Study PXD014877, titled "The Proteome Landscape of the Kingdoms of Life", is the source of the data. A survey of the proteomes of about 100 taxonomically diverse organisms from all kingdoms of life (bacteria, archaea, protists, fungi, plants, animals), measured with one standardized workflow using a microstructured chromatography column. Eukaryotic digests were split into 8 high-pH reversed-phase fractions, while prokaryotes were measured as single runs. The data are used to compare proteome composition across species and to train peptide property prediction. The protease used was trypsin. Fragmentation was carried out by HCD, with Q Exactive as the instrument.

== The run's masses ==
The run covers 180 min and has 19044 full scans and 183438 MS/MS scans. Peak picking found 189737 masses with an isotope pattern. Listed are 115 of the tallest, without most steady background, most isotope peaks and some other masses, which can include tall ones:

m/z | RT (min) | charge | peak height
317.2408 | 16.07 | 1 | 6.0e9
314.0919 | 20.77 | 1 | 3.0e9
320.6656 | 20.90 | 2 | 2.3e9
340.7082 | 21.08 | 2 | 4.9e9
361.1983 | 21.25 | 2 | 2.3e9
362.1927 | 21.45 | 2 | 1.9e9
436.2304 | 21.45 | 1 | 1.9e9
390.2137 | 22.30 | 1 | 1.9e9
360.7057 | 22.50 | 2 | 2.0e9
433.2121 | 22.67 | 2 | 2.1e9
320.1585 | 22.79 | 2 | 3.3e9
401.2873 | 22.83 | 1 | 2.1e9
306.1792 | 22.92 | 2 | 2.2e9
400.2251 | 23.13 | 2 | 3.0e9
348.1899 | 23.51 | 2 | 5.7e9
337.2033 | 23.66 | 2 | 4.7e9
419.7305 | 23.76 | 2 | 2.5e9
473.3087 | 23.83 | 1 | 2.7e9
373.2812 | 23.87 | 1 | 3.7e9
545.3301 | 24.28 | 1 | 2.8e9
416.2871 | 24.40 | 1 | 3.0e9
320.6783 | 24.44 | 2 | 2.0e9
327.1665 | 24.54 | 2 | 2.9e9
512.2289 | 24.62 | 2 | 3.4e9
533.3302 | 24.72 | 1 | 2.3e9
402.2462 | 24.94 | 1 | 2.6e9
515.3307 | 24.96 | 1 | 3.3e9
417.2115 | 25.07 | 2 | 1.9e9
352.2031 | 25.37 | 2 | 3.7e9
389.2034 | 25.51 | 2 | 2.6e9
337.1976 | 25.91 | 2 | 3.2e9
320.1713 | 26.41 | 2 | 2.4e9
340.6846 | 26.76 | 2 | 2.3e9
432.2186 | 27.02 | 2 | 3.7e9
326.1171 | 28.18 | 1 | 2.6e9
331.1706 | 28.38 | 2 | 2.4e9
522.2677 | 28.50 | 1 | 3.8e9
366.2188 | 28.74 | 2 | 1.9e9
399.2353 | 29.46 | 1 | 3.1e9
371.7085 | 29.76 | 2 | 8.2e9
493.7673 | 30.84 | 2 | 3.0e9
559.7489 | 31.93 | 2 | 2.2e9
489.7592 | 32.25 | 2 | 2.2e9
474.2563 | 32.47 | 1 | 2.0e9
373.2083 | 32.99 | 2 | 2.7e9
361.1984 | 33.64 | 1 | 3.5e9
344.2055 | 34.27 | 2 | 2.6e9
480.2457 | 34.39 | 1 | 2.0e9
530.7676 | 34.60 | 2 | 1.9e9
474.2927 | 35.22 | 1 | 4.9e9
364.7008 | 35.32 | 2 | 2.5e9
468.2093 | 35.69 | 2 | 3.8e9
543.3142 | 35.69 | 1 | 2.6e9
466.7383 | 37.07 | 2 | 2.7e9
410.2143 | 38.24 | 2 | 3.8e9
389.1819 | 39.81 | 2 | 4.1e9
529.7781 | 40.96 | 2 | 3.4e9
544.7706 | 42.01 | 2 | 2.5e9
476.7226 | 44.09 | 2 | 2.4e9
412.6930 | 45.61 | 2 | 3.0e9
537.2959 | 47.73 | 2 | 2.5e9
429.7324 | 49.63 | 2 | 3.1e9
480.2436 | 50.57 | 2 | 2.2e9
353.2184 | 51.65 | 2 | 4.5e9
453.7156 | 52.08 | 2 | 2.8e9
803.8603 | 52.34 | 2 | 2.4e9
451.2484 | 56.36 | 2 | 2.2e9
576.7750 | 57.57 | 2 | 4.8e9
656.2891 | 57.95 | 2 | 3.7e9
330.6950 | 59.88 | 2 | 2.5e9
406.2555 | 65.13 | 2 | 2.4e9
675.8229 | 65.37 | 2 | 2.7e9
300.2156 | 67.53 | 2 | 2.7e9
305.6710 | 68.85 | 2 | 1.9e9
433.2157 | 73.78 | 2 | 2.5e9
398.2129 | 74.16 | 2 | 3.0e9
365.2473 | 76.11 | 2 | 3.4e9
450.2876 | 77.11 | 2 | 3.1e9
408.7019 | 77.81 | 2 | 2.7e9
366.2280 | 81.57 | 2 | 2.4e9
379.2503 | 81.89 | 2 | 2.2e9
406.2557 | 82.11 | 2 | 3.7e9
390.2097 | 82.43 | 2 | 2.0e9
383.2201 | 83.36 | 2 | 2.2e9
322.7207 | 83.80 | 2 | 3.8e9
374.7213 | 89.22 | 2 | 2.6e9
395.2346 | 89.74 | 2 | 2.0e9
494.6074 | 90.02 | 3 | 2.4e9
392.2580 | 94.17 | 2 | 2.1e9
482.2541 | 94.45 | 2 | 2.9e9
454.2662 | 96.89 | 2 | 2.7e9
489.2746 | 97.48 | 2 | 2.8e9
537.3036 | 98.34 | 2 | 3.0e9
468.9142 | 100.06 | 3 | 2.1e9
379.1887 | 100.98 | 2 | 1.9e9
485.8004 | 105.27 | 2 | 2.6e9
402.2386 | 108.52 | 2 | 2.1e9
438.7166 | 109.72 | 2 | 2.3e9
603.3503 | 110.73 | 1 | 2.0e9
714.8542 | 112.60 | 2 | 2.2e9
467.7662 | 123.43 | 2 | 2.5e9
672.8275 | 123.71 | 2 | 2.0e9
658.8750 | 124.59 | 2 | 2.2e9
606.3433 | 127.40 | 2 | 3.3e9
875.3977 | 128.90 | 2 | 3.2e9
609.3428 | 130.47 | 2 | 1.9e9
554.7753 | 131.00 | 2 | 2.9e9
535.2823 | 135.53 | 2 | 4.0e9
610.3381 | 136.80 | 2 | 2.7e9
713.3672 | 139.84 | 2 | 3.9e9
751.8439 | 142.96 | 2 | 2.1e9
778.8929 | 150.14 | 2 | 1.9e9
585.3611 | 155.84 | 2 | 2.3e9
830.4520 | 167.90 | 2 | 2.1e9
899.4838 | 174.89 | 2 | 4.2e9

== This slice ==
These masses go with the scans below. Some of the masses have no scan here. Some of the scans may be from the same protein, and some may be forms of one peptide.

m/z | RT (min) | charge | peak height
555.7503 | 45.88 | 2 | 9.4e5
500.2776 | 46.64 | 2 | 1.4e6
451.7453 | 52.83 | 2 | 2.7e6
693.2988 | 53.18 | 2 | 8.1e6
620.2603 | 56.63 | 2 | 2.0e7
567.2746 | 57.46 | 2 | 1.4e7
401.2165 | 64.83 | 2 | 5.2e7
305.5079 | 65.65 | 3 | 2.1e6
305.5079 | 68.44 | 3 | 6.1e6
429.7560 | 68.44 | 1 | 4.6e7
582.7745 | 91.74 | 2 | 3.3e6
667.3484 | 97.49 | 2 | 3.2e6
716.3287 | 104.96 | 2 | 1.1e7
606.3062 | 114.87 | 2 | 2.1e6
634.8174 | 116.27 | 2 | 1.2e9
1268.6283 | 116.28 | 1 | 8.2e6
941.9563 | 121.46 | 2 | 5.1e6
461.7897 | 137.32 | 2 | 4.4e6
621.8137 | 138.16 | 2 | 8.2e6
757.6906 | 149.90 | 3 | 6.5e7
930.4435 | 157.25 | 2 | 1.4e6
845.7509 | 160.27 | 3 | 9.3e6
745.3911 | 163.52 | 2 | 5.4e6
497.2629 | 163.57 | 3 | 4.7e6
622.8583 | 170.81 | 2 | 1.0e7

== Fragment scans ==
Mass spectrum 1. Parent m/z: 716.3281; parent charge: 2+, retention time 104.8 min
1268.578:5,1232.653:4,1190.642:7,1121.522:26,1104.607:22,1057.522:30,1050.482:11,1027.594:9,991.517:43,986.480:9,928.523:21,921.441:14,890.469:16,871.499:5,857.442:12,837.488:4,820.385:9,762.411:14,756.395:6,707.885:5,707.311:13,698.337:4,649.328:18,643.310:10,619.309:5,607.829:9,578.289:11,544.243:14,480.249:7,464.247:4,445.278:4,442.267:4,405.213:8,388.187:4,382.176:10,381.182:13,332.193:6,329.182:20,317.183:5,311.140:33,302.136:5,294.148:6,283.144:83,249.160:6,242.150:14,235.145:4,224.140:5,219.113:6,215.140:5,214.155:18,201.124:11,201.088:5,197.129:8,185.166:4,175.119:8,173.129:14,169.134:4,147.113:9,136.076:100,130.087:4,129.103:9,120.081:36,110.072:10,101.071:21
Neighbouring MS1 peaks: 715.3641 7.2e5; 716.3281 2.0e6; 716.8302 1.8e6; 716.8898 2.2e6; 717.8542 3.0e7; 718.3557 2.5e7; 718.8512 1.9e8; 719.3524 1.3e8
Fragment annotation:
* 147.113 = y1
* 294.148 = y2
* 381.182 = y3
* 544.243 = y4
* 707.311 = y5
* 820.385 = y6
* 921.441 = y7
* 1050.482 = y8
* 1121.522 = y9
* 1268.578 = y10
* 311.140 = b2
* 382.176 = b3
* 129.103 = y1-H2O
* 130.087 = y1-NH3
* 317.183 = y3-CH4SO
* 480.249 = y4-CH4SO
* 643.310 = y5-CH4SO
* 756.395 = y6-CH4SO
* 857.442 = y7-CH4SO
* 986.480 = y8-CH4SO
* 1057.522 = y9-CH4SO
* 283.144 = a2
* 197.129 = internal TL-H2O
* 201.088 = internal AE
* 215.140 = internal TL
* 219.113 = internal FA
* 302.136 = internal AET
* 120.081 = imm F
* 136.076 = imm Y
Possible identities:
1. YFAETLYYSM[Oxidation]K (confidence 99%)
From: Annexin A5 (ANXA5, P17153)

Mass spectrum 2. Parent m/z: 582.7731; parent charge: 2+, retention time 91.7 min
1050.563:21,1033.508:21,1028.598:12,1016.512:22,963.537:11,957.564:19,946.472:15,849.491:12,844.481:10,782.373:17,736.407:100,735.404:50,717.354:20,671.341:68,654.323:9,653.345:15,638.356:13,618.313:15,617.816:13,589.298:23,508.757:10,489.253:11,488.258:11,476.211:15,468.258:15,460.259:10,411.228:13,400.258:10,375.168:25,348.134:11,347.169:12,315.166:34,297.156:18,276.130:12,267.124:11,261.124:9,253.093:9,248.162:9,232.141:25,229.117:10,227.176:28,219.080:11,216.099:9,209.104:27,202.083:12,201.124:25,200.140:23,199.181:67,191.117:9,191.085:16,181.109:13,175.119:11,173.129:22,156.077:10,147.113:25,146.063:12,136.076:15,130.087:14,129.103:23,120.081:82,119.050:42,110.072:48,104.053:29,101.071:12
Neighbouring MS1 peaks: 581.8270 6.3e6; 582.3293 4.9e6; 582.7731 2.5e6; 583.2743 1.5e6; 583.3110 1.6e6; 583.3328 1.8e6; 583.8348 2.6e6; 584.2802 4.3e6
Fragment annotation:
* 147.113 = y1
* 411.228 = y3
* 671.341 = y5
* 946.472 = y7
* 1033.508 = y8
* 219.080 = b2
* 129.103 = y1-H2O
* 130.087 = y1-NH3
* 654.323 = y5-NH3
* 782.373 = y6-NH3
* 348.134 = b3-H2O
* 191.085 = a2
* 101.071 = imm Q
* 104.053 = imm M
* 120.081 = imm F
* 136.076 = imm Y
Possible identities:
1. MSFQPYTYK (confidence 80%)
From: Origin recognition complex subunit 1 (CC2D1B, A0A8V1A4S2), if the peptide is right

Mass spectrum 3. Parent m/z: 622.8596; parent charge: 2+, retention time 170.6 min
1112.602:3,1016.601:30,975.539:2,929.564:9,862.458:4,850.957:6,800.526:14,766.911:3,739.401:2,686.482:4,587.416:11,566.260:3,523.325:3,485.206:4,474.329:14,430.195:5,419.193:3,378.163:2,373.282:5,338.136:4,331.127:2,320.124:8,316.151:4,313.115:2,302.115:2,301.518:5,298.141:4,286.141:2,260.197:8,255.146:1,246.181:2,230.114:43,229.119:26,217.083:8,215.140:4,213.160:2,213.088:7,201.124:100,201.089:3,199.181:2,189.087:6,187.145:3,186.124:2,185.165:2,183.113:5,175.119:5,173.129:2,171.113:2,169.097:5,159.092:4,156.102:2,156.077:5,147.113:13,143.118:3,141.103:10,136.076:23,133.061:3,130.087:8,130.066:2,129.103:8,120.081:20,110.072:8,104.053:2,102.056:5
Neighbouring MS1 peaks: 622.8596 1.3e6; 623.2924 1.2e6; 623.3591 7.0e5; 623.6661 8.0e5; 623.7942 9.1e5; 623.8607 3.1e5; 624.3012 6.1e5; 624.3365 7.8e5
Fragment annotation:
* 147.113 = y1
* 260.197 = y2
* 373.282 = y3
* 474.329 = y4
* 587.416 = y5
* 686.482 = y6
* 800.526 = y7
* 929.564 = y8
* 1016.601 = y9
* 229.119 = b2
* 316.151 = b3
* 129.103 = y1-H2O
* 130.087 = y1-NH3
* 298.141 = b3-H2O
* 201.124 = a2
* 185.165 = internal VI-CO
* 187.145 = internal IT-CO
* 189.087 = internal SE-CO
* 213.160 = internal VI
* 215.140 = internal IT
* 217.083 = internal SE
* 313.115 = internal SEN-H2O
* 331.127 = internal SEN
* 430.195 = internal SENV
* 102.056 = imm E
Possible identities:
1. DLSENVITLLK (confidence 99%)
From: TBC domain-containing protein kinase-like protein (TBCK, Q5F361)

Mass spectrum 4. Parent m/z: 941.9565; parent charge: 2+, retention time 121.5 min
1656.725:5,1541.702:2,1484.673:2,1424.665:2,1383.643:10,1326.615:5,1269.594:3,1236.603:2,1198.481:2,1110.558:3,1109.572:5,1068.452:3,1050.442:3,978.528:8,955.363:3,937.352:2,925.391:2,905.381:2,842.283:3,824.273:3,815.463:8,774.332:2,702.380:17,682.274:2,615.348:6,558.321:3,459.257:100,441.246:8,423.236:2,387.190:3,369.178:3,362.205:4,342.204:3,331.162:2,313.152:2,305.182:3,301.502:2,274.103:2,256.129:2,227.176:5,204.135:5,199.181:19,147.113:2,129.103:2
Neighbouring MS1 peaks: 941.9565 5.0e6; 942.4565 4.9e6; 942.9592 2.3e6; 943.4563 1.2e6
Fragment annotation:
* 147.113 = y1
* 204.135 = y2
* 305.182 = y3
* 362.205 = y4
* 459.257 = y5
* 558.321 = y6
* 615.348 = y7
* 702.380 = y8
* 815.463 = y9
* 978.528 = y10
* 1109.572 = y11
* 1269.594 = y12
* 1326.615 = y13
* 1383.643 = y14
* 1484.673 = y15
* 1541.702 = y16
* 1656.725 = y17
* 227.176 = b2
* 342.204 = b3
* 905.381 = b9
* 1068.452 = b10
* 1424.665 = b14
* 129.103 = y1-H2O
* 441.246 = y5-H2O
* 1050.442 = b10-H2O
* 199.181 = a2
* 256.129 = internal PGT
* 274.103 = internal DGT
* 313.152 = internal PGTG
* 387.190 = internal IDGT
Possible identities:
1. LIDGTGGC[Carbamidomethyl]MYISGVPGTGK (confidence 90%)
2. LLDGTGGC[Carbamidomethyl]MYISGVPGTGK (confidence 5%)
From: Origin recognition complex subunit 1 (CC2D1B, A0A8V1A4S2)

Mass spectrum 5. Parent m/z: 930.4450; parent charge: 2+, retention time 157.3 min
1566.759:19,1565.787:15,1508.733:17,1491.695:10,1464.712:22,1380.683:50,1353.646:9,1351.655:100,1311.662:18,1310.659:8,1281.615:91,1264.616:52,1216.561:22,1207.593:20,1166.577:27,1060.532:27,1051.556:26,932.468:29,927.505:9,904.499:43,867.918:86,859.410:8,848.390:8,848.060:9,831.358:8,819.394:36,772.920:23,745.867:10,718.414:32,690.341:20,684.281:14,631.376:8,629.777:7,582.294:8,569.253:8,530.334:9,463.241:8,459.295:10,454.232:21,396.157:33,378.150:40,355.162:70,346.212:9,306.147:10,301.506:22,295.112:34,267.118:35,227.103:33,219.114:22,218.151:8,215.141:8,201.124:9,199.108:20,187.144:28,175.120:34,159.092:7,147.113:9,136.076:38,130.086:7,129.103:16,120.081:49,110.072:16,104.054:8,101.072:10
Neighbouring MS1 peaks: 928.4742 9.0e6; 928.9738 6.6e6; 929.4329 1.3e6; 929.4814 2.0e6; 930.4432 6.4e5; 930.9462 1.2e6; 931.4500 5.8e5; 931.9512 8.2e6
Fragment annotation:
* 175.120 = y1
* 690.341 = y5
* 819.394 = y6
* 932.468 = y7
* 1060.532 = y8
* 1207.593 = y9
* 1264.616 = y10
* 1351.655 = y11
* 1464.712 = y12
* 1565.787 = y13
* 295.112 = b2
* 396.157 = b3
* 378.150 = b3-H2O
* 267.118 = a2
* 101.072 = imm Q
* 104.054 = imm M
* 120.081 = imm F
* 136.076 = imm Y
Possible identities:
1. YMTISGFQIEE[Carbamidomethyl]TIDR (confidence 50%)
2. YMTISGFQIEETID[Carbamidomethyl]R (confidence 20%)
From: Annexin A5 (ANXA5, P17153), if the peptide is right

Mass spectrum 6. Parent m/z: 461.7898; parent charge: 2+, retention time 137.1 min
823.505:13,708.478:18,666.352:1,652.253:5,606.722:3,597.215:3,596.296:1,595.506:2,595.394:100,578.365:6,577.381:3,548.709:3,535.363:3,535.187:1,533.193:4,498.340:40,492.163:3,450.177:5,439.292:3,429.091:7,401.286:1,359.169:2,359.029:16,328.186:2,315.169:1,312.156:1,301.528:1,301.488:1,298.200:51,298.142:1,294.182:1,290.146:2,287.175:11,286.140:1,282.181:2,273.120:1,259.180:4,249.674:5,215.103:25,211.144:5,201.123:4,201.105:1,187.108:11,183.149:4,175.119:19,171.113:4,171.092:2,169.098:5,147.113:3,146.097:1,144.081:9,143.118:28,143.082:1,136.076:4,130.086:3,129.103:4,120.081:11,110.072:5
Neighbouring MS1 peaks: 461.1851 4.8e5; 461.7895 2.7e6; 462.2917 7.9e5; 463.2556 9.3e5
Fragment annotation:
* 175.119 = y1
* 401.286 = y3
* 498.340 = y4
* 249.674 = y4(2+)
* 595.394 = y5
* 298.200 = y5(2+)
* 708.478 = y6
* 823.505 = y7
* 215.103 = b2
* 328.186 = b3
* 578.365 = y5-NH3
* 187.108 = a2
* 183.149 = internal IP-CO
* 211.144 = internal IP
Possible identities:
1. VDIPPLLR (confidence 99%)
From: TBC domain-containing protein kinase-like protein (TBCK, Q5F361)

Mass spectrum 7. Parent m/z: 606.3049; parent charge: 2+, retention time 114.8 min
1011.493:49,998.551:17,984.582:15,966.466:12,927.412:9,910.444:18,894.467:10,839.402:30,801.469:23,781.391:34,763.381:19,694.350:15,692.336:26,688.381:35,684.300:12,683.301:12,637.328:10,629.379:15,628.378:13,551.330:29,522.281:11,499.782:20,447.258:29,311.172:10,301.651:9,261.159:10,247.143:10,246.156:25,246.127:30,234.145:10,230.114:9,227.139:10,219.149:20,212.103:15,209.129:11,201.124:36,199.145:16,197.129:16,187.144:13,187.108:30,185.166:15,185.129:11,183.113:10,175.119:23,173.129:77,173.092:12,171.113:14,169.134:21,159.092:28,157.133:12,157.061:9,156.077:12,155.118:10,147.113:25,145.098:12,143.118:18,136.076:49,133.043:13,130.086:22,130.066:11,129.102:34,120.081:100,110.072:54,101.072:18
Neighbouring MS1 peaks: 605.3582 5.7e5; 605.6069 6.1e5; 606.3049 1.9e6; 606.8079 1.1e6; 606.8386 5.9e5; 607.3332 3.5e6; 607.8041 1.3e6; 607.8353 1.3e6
Fragment annotation:
* 175.119 = y1
* 246.156 = y2
* 692.336 = y6
* 839.402 = y7
* 910.444 = y8
* 1011.493 = y9
* 201.124 = b2
* 966.466 = b9
* 183.113 = b2-H2O
* 173.129 = a2
* 120.081 = imm F
Possible identities:
1. TVTAFSPFDAR (confidence 99%)
From: Annexin A5 (ANXA5, P17153)

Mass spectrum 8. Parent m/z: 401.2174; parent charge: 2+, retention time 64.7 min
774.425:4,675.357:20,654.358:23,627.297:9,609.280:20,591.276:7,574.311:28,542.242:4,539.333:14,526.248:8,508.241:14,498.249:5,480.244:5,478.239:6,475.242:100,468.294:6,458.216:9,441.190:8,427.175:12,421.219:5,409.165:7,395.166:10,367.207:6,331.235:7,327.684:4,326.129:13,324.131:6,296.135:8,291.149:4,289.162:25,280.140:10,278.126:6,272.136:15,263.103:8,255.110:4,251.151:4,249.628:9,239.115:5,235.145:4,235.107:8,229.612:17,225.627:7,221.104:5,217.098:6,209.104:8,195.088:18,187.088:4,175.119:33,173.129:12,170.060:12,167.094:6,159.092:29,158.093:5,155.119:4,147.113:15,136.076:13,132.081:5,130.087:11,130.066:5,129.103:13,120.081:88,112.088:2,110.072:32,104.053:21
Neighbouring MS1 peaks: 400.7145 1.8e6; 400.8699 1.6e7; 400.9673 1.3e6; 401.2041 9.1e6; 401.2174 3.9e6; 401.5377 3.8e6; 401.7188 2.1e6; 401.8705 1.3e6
Fragment annotation:
* 147.113 = y1
* 331.235 = y3
* 468.294 = y4
* 539.333 = y5
* 654.358 = y6
* 327.684 = y6(2+)
* 263.103 = b2
* 542.242 = b5
* 129.103 = y1-H2O
* 130.087 = y1-NH3
* 235.107 = a2
* 280.140 = internal AHA
* 324.131 = internal DAH
* 395.166 = internal DAHA
* 110.072 = imm H
* 120.081 = imm F
Possible identities:
1. FDAHALK (confidence 98%)
From: Annexin A5 (ANXA5, P17153)
Apparently also in the isolation window: MGHTVTVWNR, charge 3, m/z 400.87; its peaks: y1 175.119, y2 289.162, b3 326.129, b4 427.175, y3 475.242, b5 526.248, y4 574.311, b6 627.297, y5 675.357, y6 774.425

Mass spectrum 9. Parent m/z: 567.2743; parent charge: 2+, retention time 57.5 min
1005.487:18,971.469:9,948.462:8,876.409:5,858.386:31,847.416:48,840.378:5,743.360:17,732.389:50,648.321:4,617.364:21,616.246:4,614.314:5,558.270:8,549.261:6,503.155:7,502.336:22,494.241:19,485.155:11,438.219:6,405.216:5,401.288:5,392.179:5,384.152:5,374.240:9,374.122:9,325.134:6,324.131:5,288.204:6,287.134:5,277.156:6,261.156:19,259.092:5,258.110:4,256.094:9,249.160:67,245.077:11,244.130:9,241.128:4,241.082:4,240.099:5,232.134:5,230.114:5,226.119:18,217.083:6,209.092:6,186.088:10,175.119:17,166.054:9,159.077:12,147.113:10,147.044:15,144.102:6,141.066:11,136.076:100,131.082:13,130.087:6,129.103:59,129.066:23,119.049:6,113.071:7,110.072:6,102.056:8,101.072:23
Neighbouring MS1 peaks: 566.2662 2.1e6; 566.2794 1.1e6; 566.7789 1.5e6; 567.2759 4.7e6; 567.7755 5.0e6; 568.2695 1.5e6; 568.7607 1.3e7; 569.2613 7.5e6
Fragment annotation:
* 175.119 = y1
* 288.204 = y2
* 401.288 = y3
* 502.336 = y4
* 617.364 = y5
* 732.389 = y6
* 847.416 = y7
* 948.462 = y8
* 1005.487 = y9
* 129.066 = b2
* 186.088 = b3
* 287.134 = b4
* 494.241 = y9-H2O(2+)
* 384.152 = b5-H2O
* 101.072 = a2
* 558.270 = precursor-H2O(2+)
* 230.114 = internal AGT
Possible identities:
1. GAGTDDDTLIR (confidence 99%)
From: Annexin A5 (ANXA5, P17153)

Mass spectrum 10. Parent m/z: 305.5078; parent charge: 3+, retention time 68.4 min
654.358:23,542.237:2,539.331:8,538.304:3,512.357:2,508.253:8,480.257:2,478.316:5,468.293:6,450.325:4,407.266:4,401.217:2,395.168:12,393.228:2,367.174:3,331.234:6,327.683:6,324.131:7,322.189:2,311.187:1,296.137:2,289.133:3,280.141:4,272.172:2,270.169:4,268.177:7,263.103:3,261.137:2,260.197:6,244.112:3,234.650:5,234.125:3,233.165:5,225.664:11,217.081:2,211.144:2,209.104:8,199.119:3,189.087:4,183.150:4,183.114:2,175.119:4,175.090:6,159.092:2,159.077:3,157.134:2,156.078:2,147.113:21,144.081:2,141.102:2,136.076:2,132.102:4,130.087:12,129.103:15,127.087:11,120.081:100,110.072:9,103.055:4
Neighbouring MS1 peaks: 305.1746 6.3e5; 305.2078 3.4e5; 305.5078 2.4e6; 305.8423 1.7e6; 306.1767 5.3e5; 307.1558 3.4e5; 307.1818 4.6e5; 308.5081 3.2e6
Compared with scan 8, the neutral mass is about 113.08 Da heavier. The peaks in common include scan 8's y1, y3, y4, y5, y6 and y6(2+).
Fragment annotation:
* 147.113 = y1
* 260.197 = y2
* 331.234 = y3
* 468.293 = y4
* 234.650 = y4(2+)
* 539.331 = y5
* 270.169 = y5(2+)
* 654.358 = y6
* 327.683 = y6(2+)
* 401.217 = y7(2+)
* 129.103 = y1-H2O
* 130.087 = y1-NH3
* 233.165 = a2
* 209.104 = internal AH
* 263.103 = internal FD
* 280.141 = internal AHA
* 322.189 = internal HAL
* 324.131 = internal DAH
* 393.228 = internal AHAL
* 395.168 = internal DAHA
* 110.072 = imm H
* 120.081 = imm F
Possible identities:
1. IFDAHALK (confidence 99%)
From: Annexin A5 (ANXA5, P17153)

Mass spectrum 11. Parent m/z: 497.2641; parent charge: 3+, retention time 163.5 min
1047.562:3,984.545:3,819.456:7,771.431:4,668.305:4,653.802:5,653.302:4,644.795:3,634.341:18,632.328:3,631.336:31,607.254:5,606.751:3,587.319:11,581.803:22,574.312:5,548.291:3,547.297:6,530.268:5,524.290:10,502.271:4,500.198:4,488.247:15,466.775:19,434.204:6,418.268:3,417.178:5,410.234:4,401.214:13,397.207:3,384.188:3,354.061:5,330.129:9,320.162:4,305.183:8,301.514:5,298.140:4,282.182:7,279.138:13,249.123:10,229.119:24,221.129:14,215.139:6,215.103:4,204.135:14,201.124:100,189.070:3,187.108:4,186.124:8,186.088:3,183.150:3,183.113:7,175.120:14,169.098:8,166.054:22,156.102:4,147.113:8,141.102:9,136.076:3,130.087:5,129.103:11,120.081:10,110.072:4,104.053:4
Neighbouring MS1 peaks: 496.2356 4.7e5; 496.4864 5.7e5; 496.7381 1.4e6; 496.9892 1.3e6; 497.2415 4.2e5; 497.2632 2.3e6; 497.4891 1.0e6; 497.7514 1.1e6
Fragment annotation:
* 147.113 = y1
* 204.135 = y2
* 305.183 = y3
* 418.268 = y4
* 634.341 = y6
* 819.456 = y7
* 410.234 = y7(2+)
* 466.775 = y8(2+)
* 1047.562 = y9
* 524.290 = y9(2+)
* 581.803 = y10(2+)
* 631.336 = y11(2+)
* 229.119 = b2
* 129.103 = y1-H2O
* 130.087 = y1-NH3
* 186.124 = y2-H2O
* 187.108 = y2-NH3
* 201.124 = a2
* 215.103 = internal VD
* 215.139 = internal LT
* 330.129 = internal VDD
Possible identities:
1. DLVDDLK[Carbamidomethyl]SELTGK (confidence 75%)
From: Annexin A5 (ANXA5, P17153), if the peptide is right

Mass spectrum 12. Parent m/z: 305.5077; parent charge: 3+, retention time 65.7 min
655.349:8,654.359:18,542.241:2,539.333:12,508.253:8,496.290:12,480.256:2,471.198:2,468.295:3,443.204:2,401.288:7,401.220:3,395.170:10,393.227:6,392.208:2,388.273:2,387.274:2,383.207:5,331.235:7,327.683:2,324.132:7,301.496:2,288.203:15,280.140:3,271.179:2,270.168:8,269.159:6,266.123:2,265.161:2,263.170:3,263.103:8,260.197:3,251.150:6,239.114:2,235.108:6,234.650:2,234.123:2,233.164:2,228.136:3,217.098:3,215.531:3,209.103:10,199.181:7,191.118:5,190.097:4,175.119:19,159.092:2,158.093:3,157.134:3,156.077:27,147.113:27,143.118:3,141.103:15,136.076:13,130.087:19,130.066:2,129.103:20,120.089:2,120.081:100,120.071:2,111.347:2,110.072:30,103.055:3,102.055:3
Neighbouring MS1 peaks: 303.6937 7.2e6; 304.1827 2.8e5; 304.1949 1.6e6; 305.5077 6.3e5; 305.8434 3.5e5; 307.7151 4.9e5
The same precursor as scan 10, but 3 min earlier. Recurring here: scan 10's y3, y4, y4(2+), y5, y5(2+), y6, y6(2+) and y7(2+).
Fragment annotation:
* 147.113 = y1
* 260.197 = y2
* 331.235 = y3
* 468.295 = y4
* 234.650 = y4(2+)
* 539.333 = y5
* 270.168 = y5(2+)
* 654.359 = y6
* 327.683 = y6(2+)
* 401.220 = y7(2+)
* 129.103 = y1-H2O
* 130.087 = y1-NH3
* 392.208 = y7-H2O(2+)
* 233.164 = a2
* 209.103 = internal AH
* 235.108 = internal FD-CO
* 263.103 = internal FD
* 280.140 = internal AHA
* 324.132 = internal DAH
* 393.227 = internal AHAL
* 395.170 = internal DAHA
* 471.198 = internal FDAH
* 110.072 = imm H
* 120.081 = imm F
Possible identities:
1. IFDAHALK (confidence 99%)
From: Annexin A5 (ANXA5, P17153)

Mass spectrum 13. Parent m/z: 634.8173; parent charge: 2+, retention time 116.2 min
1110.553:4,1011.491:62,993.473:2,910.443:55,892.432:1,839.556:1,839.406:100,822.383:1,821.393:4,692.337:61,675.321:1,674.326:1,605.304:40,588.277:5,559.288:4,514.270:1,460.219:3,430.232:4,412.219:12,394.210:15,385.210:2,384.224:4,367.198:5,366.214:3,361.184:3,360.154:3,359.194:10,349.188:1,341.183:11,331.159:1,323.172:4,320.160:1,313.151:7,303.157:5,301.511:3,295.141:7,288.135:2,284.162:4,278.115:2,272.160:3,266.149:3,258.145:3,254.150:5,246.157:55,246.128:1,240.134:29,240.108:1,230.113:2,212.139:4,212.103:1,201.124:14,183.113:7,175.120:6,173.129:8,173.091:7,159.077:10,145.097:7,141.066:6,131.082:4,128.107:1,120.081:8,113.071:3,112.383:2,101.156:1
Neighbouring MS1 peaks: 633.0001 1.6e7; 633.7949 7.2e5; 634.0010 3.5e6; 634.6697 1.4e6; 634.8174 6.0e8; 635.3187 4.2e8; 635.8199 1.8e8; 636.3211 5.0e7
Compared with scan 7, the neutral mass is about 57.02 Da heavier. Recurring here: scan 7's y1, y2, y6, y7, y8 and y9. Shifted by that mass: scan 7's b2 to 258.145 (b3 here).
Fragment annotation:
* 175.120 = y1
* 246.157 = y2
* 361.184 = y3
* 605.304 = y5
* 692.337 = y6
* 839.406 = y7
* 910.443 = y8
* 1011.491 = y9
* 1110.553 = y10
* 159.077 = b2
* 258.145 = b3
* 359.194 = b4
* 430.232 = b5
* 588.277 = y5-NH3
* 674.326 = y6-H2O
* 821.393 = y7-H2O
* 822.383 = y7-NH3
* 892.432 = y8-H2O
* 993.473 = y9-H2O
* 141.066 = b2-H2O
* 240.134 = b3-H2O
* 341.183 = b4-H2O
* 412.219 = b5-H2O
* 559.288 = b6-H2O
* 131.082 = a2
* 145.097 = internal TA-CO
* 173.091 = internal TA
* 173.129 = internal TV-CO
* 183.113 = internal TV-H2O
* 201.124 = internal TV
* 254.150 = internal VTA-H2O
* 272.160 = internal VTA
* 320.160 = internal TAF
* 360.154 = internal PFD
* 120.081 = imm F
Possible identities:
1. GTVTAFSPFDAR (confidence 99%)
From: Annexin A5 (ANXA5, P17153)

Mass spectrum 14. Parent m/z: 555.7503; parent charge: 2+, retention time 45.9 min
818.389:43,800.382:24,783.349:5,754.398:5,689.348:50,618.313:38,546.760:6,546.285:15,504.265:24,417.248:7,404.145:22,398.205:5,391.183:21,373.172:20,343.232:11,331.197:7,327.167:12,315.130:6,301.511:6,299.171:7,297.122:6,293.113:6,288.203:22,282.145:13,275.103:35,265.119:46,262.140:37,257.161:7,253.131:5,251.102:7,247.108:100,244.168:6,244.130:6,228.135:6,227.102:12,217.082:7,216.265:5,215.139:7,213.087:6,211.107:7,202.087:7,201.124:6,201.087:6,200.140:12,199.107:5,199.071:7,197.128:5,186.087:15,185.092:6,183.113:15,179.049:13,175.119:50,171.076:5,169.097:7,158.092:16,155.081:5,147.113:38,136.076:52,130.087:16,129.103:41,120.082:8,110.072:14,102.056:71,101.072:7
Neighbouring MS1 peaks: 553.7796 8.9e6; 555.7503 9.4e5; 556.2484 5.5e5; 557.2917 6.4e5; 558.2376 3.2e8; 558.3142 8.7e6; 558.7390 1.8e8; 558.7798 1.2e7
Fragment annotation:
* 147.113 = y1
* 262.140 = y2
* 391.183 = y3
* 504.265 = y4
* 618.313 = y5
* 689.348 = y6
* 818.389 = y7
* 293.113 = b2
* 129.103 = y1-H2O
* 130.087 = y1-NH3
* 244.130 = y2-H2O
* 373.172 = y3-H2O
* 800.382 = y7-H2O
* 275.103 = b2-H2O
* 404.145 = b3-H2O
* 102.056 = a1
* 265.119 = a2
* 158.092 = internal AN-CO
* 186.087 = internal AN
* 200.140 = internal NL-CO
* 201.087 = internal EA
* 228.135 = internal NL
* 297.122 = internal EAN-H2O
* 299.171 = internal ANL
* 315.130 = internal EAN
* 136.076 = imm Y
Possible identities:
1. EYEANLEDK (confidence 99%)
From: Annexin A5 (ANXA5, P17153)

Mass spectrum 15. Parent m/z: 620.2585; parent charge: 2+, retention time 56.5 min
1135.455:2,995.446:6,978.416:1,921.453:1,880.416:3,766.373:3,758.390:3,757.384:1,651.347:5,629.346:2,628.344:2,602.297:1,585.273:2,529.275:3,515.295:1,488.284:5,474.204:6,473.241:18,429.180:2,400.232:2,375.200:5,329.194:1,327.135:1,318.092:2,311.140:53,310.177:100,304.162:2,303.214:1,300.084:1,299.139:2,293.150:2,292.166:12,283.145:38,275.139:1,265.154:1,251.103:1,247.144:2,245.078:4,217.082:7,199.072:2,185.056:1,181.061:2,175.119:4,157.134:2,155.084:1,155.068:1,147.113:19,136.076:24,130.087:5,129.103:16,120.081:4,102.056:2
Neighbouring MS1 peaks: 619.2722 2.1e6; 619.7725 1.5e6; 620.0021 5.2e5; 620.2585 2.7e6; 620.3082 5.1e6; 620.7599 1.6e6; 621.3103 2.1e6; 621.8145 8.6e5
Fragment annotation:
* 175.119 = y1
* 304.162 = y2
* 375.200 = y3
* 488.284 = y4
* 651.347 = y5
* 766.373 = y6
* 880.416 = y7
* 995.446 = y8
* 245.078 = b2
* 978.416 = y8-NH3
* 217.082 = a2
* 102.056 = imm E
* 136.076 = imm Y
Possible identities:
1. DEDNDYLAER (confidence 99%)
From: TBC domain-containing protein kinase-like protein (TBCK, Q5F361)

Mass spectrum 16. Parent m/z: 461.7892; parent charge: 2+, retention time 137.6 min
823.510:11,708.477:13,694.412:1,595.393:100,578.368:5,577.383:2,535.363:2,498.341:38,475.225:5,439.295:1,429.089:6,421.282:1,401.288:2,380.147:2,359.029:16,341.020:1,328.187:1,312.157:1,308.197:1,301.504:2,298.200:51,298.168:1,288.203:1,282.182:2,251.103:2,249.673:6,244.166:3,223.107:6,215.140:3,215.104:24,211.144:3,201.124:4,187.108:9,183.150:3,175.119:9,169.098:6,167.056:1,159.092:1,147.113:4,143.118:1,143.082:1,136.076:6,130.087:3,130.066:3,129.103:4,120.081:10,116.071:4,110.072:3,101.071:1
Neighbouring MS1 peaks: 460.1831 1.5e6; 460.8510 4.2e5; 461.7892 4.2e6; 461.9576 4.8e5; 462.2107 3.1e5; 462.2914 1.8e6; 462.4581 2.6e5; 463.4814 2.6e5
The same precursor as scan 6. Recurring here: that scan's y1, y3, y4, y4(2+), y5, y5(2+), y6 and y7.
Fragment annotation:
* 175.119 = y1
* 288.203 = y2
* 401.288 = y3
* 498.341 = y4
* 249.673 = y4(2+)
* 595.393 = y5
* 298.200 = y5(2+)
* 708.477 = y6
* 823.510 = y7
* 215.104 = b2
* 328.187 = b3
* 578.368 = y5-NH3
* 187.108 = a2
* 183.150 = internal IP-CO
* 211.144 = internal IP
* 308.197 = internal IPP
* 421.282 = internal IPPL
Possible identities:
1. VDIPPLLR (confidence 99%)
From: TBC domain-containing protein kinase-like protein (TBCK, Q5F361)

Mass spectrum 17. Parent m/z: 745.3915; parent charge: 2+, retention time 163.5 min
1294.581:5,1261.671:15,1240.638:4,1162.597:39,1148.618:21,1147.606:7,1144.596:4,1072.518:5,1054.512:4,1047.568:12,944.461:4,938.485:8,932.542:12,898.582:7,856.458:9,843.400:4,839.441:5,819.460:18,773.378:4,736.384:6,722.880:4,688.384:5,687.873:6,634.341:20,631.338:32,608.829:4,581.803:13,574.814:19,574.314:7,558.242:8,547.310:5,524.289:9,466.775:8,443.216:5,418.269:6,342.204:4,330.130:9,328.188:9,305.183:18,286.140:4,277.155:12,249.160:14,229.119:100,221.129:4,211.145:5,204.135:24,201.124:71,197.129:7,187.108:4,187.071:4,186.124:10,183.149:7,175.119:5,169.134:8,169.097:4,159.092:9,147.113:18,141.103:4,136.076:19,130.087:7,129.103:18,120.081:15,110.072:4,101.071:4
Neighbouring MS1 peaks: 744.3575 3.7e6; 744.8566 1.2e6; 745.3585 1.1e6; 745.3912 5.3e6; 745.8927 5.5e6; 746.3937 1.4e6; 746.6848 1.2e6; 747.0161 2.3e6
Fragment annotation:
* 147.113 = y1
* 204.135 = y2
* 305.183 = y3
* 418.269 = y4
* 547.310 = y5
* 634.341 = y6
* 819.460 = y7
* 932.542 = y8
* 466.775 = y8(2+)
* 1047.568 = y9
* 524.289 = y9(2+)
* 1162.597 = y10
* 581.803 = y10(2+)
* 1261.671 = y11
* 631.338 = y11(2+)
* 687.873 = y12(2+)
* 229.119 = b2
* 328.188 = b3
* 443.216 = b4
* 558.242 = b5
* 1072.518 = b9
* 129.103 = y1-H2O
* 130.087 = y1-NH3
* 186.124 = y2-H2O
* 187.108 = y2-NH3
* 1144.596 = y10-H2O
* 1054.512 = b9-H2O
* 201.124 = a2
* 736.384 = precursor-H2O(2+)
* 330.130 = internal VDD
Possible identities:
1. DLVDDLK[Carbamidomethyl]SELTGK (confidence 90%)
From: Annexin A5 (ANXA5, P17153)

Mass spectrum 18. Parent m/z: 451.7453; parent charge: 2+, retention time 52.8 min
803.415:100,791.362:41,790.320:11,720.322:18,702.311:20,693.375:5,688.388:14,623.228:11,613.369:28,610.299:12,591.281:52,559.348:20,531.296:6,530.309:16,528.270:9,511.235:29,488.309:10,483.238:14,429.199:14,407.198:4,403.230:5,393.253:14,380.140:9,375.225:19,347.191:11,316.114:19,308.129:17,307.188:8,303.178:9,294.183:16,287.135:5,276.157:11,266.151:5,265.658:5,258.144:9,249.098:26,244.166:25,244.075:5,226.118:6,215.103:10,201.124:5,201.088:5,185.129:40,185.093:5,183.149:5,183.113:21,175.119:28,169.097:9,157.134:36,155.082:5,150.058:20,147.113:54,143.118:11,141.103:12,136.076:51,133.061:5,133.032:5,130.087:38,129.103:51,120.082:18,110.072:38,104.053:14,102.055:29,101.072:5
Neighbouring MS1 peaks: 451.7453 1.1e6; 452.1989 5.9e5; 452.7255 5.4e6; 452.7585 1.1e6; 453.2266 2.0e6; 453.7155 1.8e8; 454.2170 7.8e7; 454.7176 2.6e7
Fragment annotation:
* 147.113 = y1
* 276.157 = y2
* 375.225 = y3
* 488.309 = y4
* 559.348 = y5
* 688.388 = y6
* 803.415 = y7
* 215.103 = b2
* 528.270 = b5
* 129.103 = y1-H2O
* 130.087 = y1-NH3
* 258.144 = y2-H2O
* 316.114 = internal DEA
* 429.199 = internal DEAL
* 102.055 = imm E
Possible identities:
1. VDEALVEK (confidence 99%)
From: Annexin A5 (ANXA5, P17153)

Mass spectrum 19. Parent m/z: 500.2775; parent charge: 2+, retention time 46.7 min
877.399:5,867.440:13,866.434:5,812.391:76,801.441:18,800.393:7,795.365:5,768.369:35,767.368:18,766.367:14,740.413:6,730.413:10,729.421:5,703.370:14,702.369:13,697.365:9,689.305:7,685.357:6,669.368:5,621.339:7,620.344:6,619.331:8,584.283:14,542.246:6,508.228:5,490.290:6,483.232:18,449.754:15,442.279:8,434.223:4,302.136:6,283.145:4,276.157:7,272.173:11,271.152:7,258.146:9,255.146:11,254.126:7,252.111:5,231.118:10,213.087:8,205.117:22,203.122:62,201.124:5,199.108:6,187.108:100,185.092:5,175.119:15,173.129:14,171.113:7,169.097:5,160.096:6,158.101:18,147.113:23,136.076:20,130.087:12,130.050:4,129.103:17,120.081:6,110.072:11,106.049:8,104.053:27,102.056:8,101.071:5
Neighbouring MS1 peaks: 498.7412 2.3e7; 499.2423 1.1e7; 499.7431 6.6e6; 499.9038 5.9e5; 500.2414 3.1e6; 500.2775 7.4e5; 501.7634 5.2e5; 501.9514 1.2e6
Fragment annotation:
* 147.113 = y1
* 730.413 = y6
* 801.441 = y7
* 449.754 = y8(2+)
* 199.108 = b2
* 129.103 = y1-H2O
* 130.087 = y1-NH3
* 171.113 = a2
* 101.071 = imm Q
* 102.056 = imm E
Possible identities:
1. TPAEVQNIK (confidence 90%)
From: Annexin A5 (ANXA5, P17153)

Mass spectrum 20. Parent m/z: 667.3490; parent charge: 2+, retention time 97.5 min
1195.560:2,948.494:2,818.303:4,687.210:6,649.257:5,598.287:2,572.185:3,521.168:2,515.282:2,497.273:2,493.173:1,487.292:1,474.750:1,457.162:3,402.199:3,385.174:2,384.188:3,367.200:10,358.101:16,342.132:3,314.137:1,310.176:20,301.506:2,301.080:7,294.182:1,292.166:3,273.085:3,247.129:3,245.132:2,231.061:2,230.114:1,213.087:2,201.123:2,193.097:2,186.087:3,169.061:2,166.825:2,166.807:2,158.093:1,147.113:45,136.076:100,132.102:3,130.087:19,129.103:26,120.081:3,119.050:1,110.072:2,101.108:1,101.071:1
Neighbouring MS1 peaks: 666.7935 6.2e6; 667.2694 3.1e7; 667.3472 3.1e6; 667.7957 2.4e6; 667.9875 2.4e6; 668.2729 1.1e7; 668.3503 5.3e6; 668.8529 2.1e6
Fragment annotation:
* 147.113 = y1
* 294.182 = y2
* 948.494 = y7
* 474.750 = y7(2+)
* 186.087 = b2
* 129.103 = y1-H2O
* 130.087 = y1-NH3
* 169.061 = b2-NH3
* 158.093 = a2
* 101.071 = imm Q
* 101.108 = imm K
* 110.072 = imm H
* 120.081 = imm F
Possible identities:
1. NASLHEQIFFK (confidence 90%)
From: Origin recognition complex subunit 1 (CC2D1B, A0A8V1A4S2)

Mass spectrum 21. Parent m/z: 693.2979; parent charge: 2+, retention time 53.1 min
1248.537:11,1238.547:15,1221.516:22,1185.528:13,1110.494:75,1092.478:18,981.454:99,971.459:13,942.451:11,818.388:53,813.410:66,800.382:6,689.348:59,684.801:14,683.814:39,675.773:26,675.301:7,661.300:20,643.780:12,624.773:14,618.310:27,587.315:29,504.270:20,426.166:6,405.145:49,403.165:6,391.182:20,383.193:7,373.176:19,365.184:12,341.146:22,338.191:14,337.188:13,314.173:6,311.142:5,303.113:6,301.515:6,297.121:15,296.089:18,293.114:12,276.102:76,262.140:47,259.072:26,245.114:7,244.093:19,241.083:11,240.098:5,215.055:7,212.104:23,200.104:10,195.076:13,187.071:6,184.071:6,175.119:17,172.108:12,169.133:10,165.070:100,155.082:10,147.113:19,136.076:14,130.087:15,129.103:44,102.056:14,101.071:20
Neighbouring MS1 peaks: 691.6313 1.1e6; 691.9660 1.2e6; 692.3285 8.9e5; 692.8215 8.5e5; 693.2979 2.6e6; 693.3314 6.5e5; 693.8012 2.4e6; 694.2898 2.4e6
Compared with scan 14, this peptide measures about 275.10 Da heavier. Recurring here: that scan's y1, y2, y3, y4, y5, y6 and y7.
Fragment annotation:
* 147.113 = y1
* 262.140 = y2
* 391.182 = y3
* 504.270 = y4
* 618.310 = y5
* 689.348 = y6
* 818.388 = y7
* 981.454 = y8
* 1110.494 = y9
* 1238.547 = y10
* 276.102 = b2
* 405.145 = b3
* 129.103 = y1-H2O
* 130.087 = y1-NH3
* 245.114 = y2-NH3
* 373.176 = y3-H2O
* 800.382 = y7-H2O
* 1092.478 = y9-H2O
* 1221.516 = y10-NH3
* 212.104 = b2-CH4SO
* 259.072 = b2-NH3
* 341.146 = b3-CH4SO
* 661.300 = precursor-CH4SO(2+)
* 293.114 = internal EY
* 101.071 = imm Q
* 102.056 = imm E
* 136.076 = imm Y
Possible identities:
1. M[Oxidation]QEYEANLEDK (confidence 99%)
From: Annexin A5 (ANXA5, P17153)

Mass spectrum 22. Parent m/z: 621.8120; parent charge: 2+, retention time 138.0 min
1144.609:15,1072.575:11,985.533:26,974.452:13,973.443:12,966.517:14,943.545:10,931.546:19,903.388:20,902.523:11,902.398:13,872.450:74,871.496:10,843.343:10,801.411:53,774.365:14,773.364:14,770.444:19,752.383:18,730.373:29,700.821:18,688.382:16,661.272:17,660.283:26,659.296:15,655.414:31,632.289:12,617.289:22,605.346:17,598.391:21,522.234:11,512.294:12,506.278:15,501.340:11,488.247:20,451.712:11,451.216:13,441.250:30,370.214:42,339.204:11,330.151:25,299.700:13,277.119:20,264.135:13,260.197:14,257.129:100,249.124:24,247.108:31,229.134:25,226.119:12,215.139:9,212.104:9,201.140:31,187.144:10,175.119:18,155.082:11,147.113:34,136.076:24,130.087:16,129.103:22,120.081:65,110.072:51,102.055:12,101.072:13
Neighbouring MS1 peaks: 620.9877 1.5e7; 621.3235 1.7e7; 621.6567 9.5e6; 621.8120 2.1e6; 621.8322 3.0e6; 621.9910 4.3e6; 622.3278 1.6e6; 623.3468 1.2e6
Fragment annotation:
* 175.119 = y1
* 506.278 = y4
* 605.346 = y5
* 752.383 = y6
* 966.517 = y8
* 277.119 = b2
* 688.382 = y6-CH4SO
* 902.523 = y8-CH4SO
* 249.124 = a2
* 102.055 = imm E
* 120.081 = imm F
Possible identities:
1. FETLM[Oxidation]VSLMR (confidence 75%)
From: Annexin A5 (ANXA5, P17153), if the peptide is right

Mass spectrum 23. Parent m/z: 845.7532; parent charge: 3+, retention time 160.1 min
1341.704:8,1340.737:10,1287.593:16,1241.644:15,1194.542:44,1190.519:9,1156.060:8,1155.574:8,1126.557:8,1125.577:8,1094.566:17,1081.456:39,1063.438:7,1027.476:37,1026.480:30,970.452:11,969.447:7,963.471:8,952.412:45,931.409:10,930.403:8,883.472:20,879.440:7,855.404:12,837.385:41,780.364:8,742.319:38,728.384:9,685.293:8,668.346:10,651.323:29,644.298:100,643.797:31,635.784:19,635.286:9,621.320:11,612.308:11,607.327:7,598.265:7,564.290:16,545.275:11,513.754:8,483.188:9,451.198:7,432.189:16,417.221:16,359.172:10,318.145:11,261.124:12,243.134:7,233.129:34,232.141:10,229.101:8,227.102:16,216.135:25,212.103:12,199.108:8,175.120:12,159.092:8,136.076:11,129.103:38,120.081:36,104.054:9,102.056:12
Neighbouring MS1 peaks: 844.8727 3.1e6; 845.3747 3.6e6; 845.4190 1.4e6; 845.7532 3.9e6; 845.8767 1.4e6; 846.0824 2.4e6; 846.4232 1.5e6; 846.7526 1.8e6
Fragment annotation:
* 175.120 = y1
* 232.141 = y2
* 417.221 = y4
* 564.290 = y5
* 651.323 = y6
* 780.364 = y7
* 837.385 = y8
* 952.412 = y9
* 1081.456 = y10
* 1194.542 = y11
* 216.135 = b2
* 883.472 = b8
* 1094.566 = b10
* 1241.644 = b11
* 621.320 = b11(2+)
* 1063.438 = y10-H2O
* 199.108 = b2-NH3
* 359.172 = internal PNF
* 668.346 = internal PPVC[Carbamidomethyl]TL
* 102.056 = imm E
* 120.081 = imm F
Possible identities:
1. SKPPVC[Carbamidomethyl]TLPNFVLEDGESFGQGR selected as M+1 (confidence 99%)
From: TBC domain-containing protein kinase-like protein (TBCK, Q5F361)

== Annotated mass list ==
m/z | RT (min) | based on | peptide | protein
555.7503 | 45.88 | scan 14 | EYEANLEDK | ANXA5
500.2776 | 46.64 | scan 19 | TPAEVQNIK | ANXA5
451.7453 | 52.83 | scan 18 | VDEALVEK | ANXA5
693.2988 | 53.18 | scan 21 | M[Oxidation]QEYEANLEDK | ANXA5
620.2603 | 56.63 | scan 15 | DEDNDYLAER | TBCK
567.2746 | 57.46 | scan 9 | GAGTDDDTLIR | ANXA5
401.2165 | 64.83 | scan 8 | FDAHALK | ANXA5
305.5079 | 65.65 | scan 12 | IFDAHALK | ANXA5
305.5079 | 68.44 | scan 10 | IFDAHALK | ANXA5
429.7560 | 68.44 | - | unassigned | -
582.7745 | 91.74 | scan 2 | MSFQPYTYK (uncertain) | CC2D1B, if the peptide is right
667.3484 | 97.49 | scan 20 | NASLHEQIFFK | CC2D1B
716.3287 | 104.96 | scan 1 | YFAETLYYSM[Oxidation]K | ANXA5
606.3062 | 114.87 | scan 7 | TVTAFSPFDAR | ANXA5
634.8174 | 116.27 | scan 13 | GTVTAFSPFDAR | ANXA5
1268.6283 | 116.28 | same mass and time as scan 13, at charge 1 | GTVTAFSPFDAR | ANXA5
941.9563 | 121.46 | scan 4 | LIDGTGGC[Carbamidomethyl]MYISGVPGTGK | CC2D1B
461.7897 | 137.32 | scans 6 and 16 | VDIPPLLR | TBCK
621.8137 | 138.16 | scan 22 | FETLM[Oxidation]VSLMR (uncertain) | ANXA5, if the peptide is right
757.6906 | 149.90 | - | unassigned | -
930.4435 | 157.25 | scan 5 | YMTISGFQIEE[Carbamidomethyl]TIDR (uncertain) | ANXA5, if the peptide is right
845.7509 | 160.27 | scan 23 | SKPPVC[Carbamidomethyl]TLPNFVLEDGESFGQGR selected as M+1 | TBCK
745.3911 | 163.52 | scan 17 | DLVDDLK[Carbamidomethyl]SELTGK | ANXA5
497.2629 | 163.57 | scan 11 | DLVDDLK[Carbamidomethyl]SELTGK (uncertain) | ANXA5, if the peptide is right
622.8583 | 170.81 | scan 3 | DLSENVITLLK | TBCK

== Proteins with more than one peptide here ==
- Scans 1, 7, 8, 9, 10, 12, 13, 14, 17, 18, 19 and 21: 11 peptides of Annexin A5 (ANXA5, P17153). These scans cover residues 7-18, 64-76, 90-97, 118-126, 130-140, 167-174 and 250-271 of its 321 residues. Scans 5, 11 and 22 may belong here too.
- Scans 3, 6, 15, 16 and 23: 4 peptides of TBC domain-containing protein kinase-like protein (TBCK, Q5F361). These scans cover residues 241-251, 311-320, 348-370 and 465-472 of its 893 residues.
- Scans 4 and 20: 2 peptides of Origin recognition complex subunit 1 (CC2D1B, A0A8V1A4S2). These scans cover residues 621-639 and 867-877 of its 959 residues. Scan 2 may belong here too.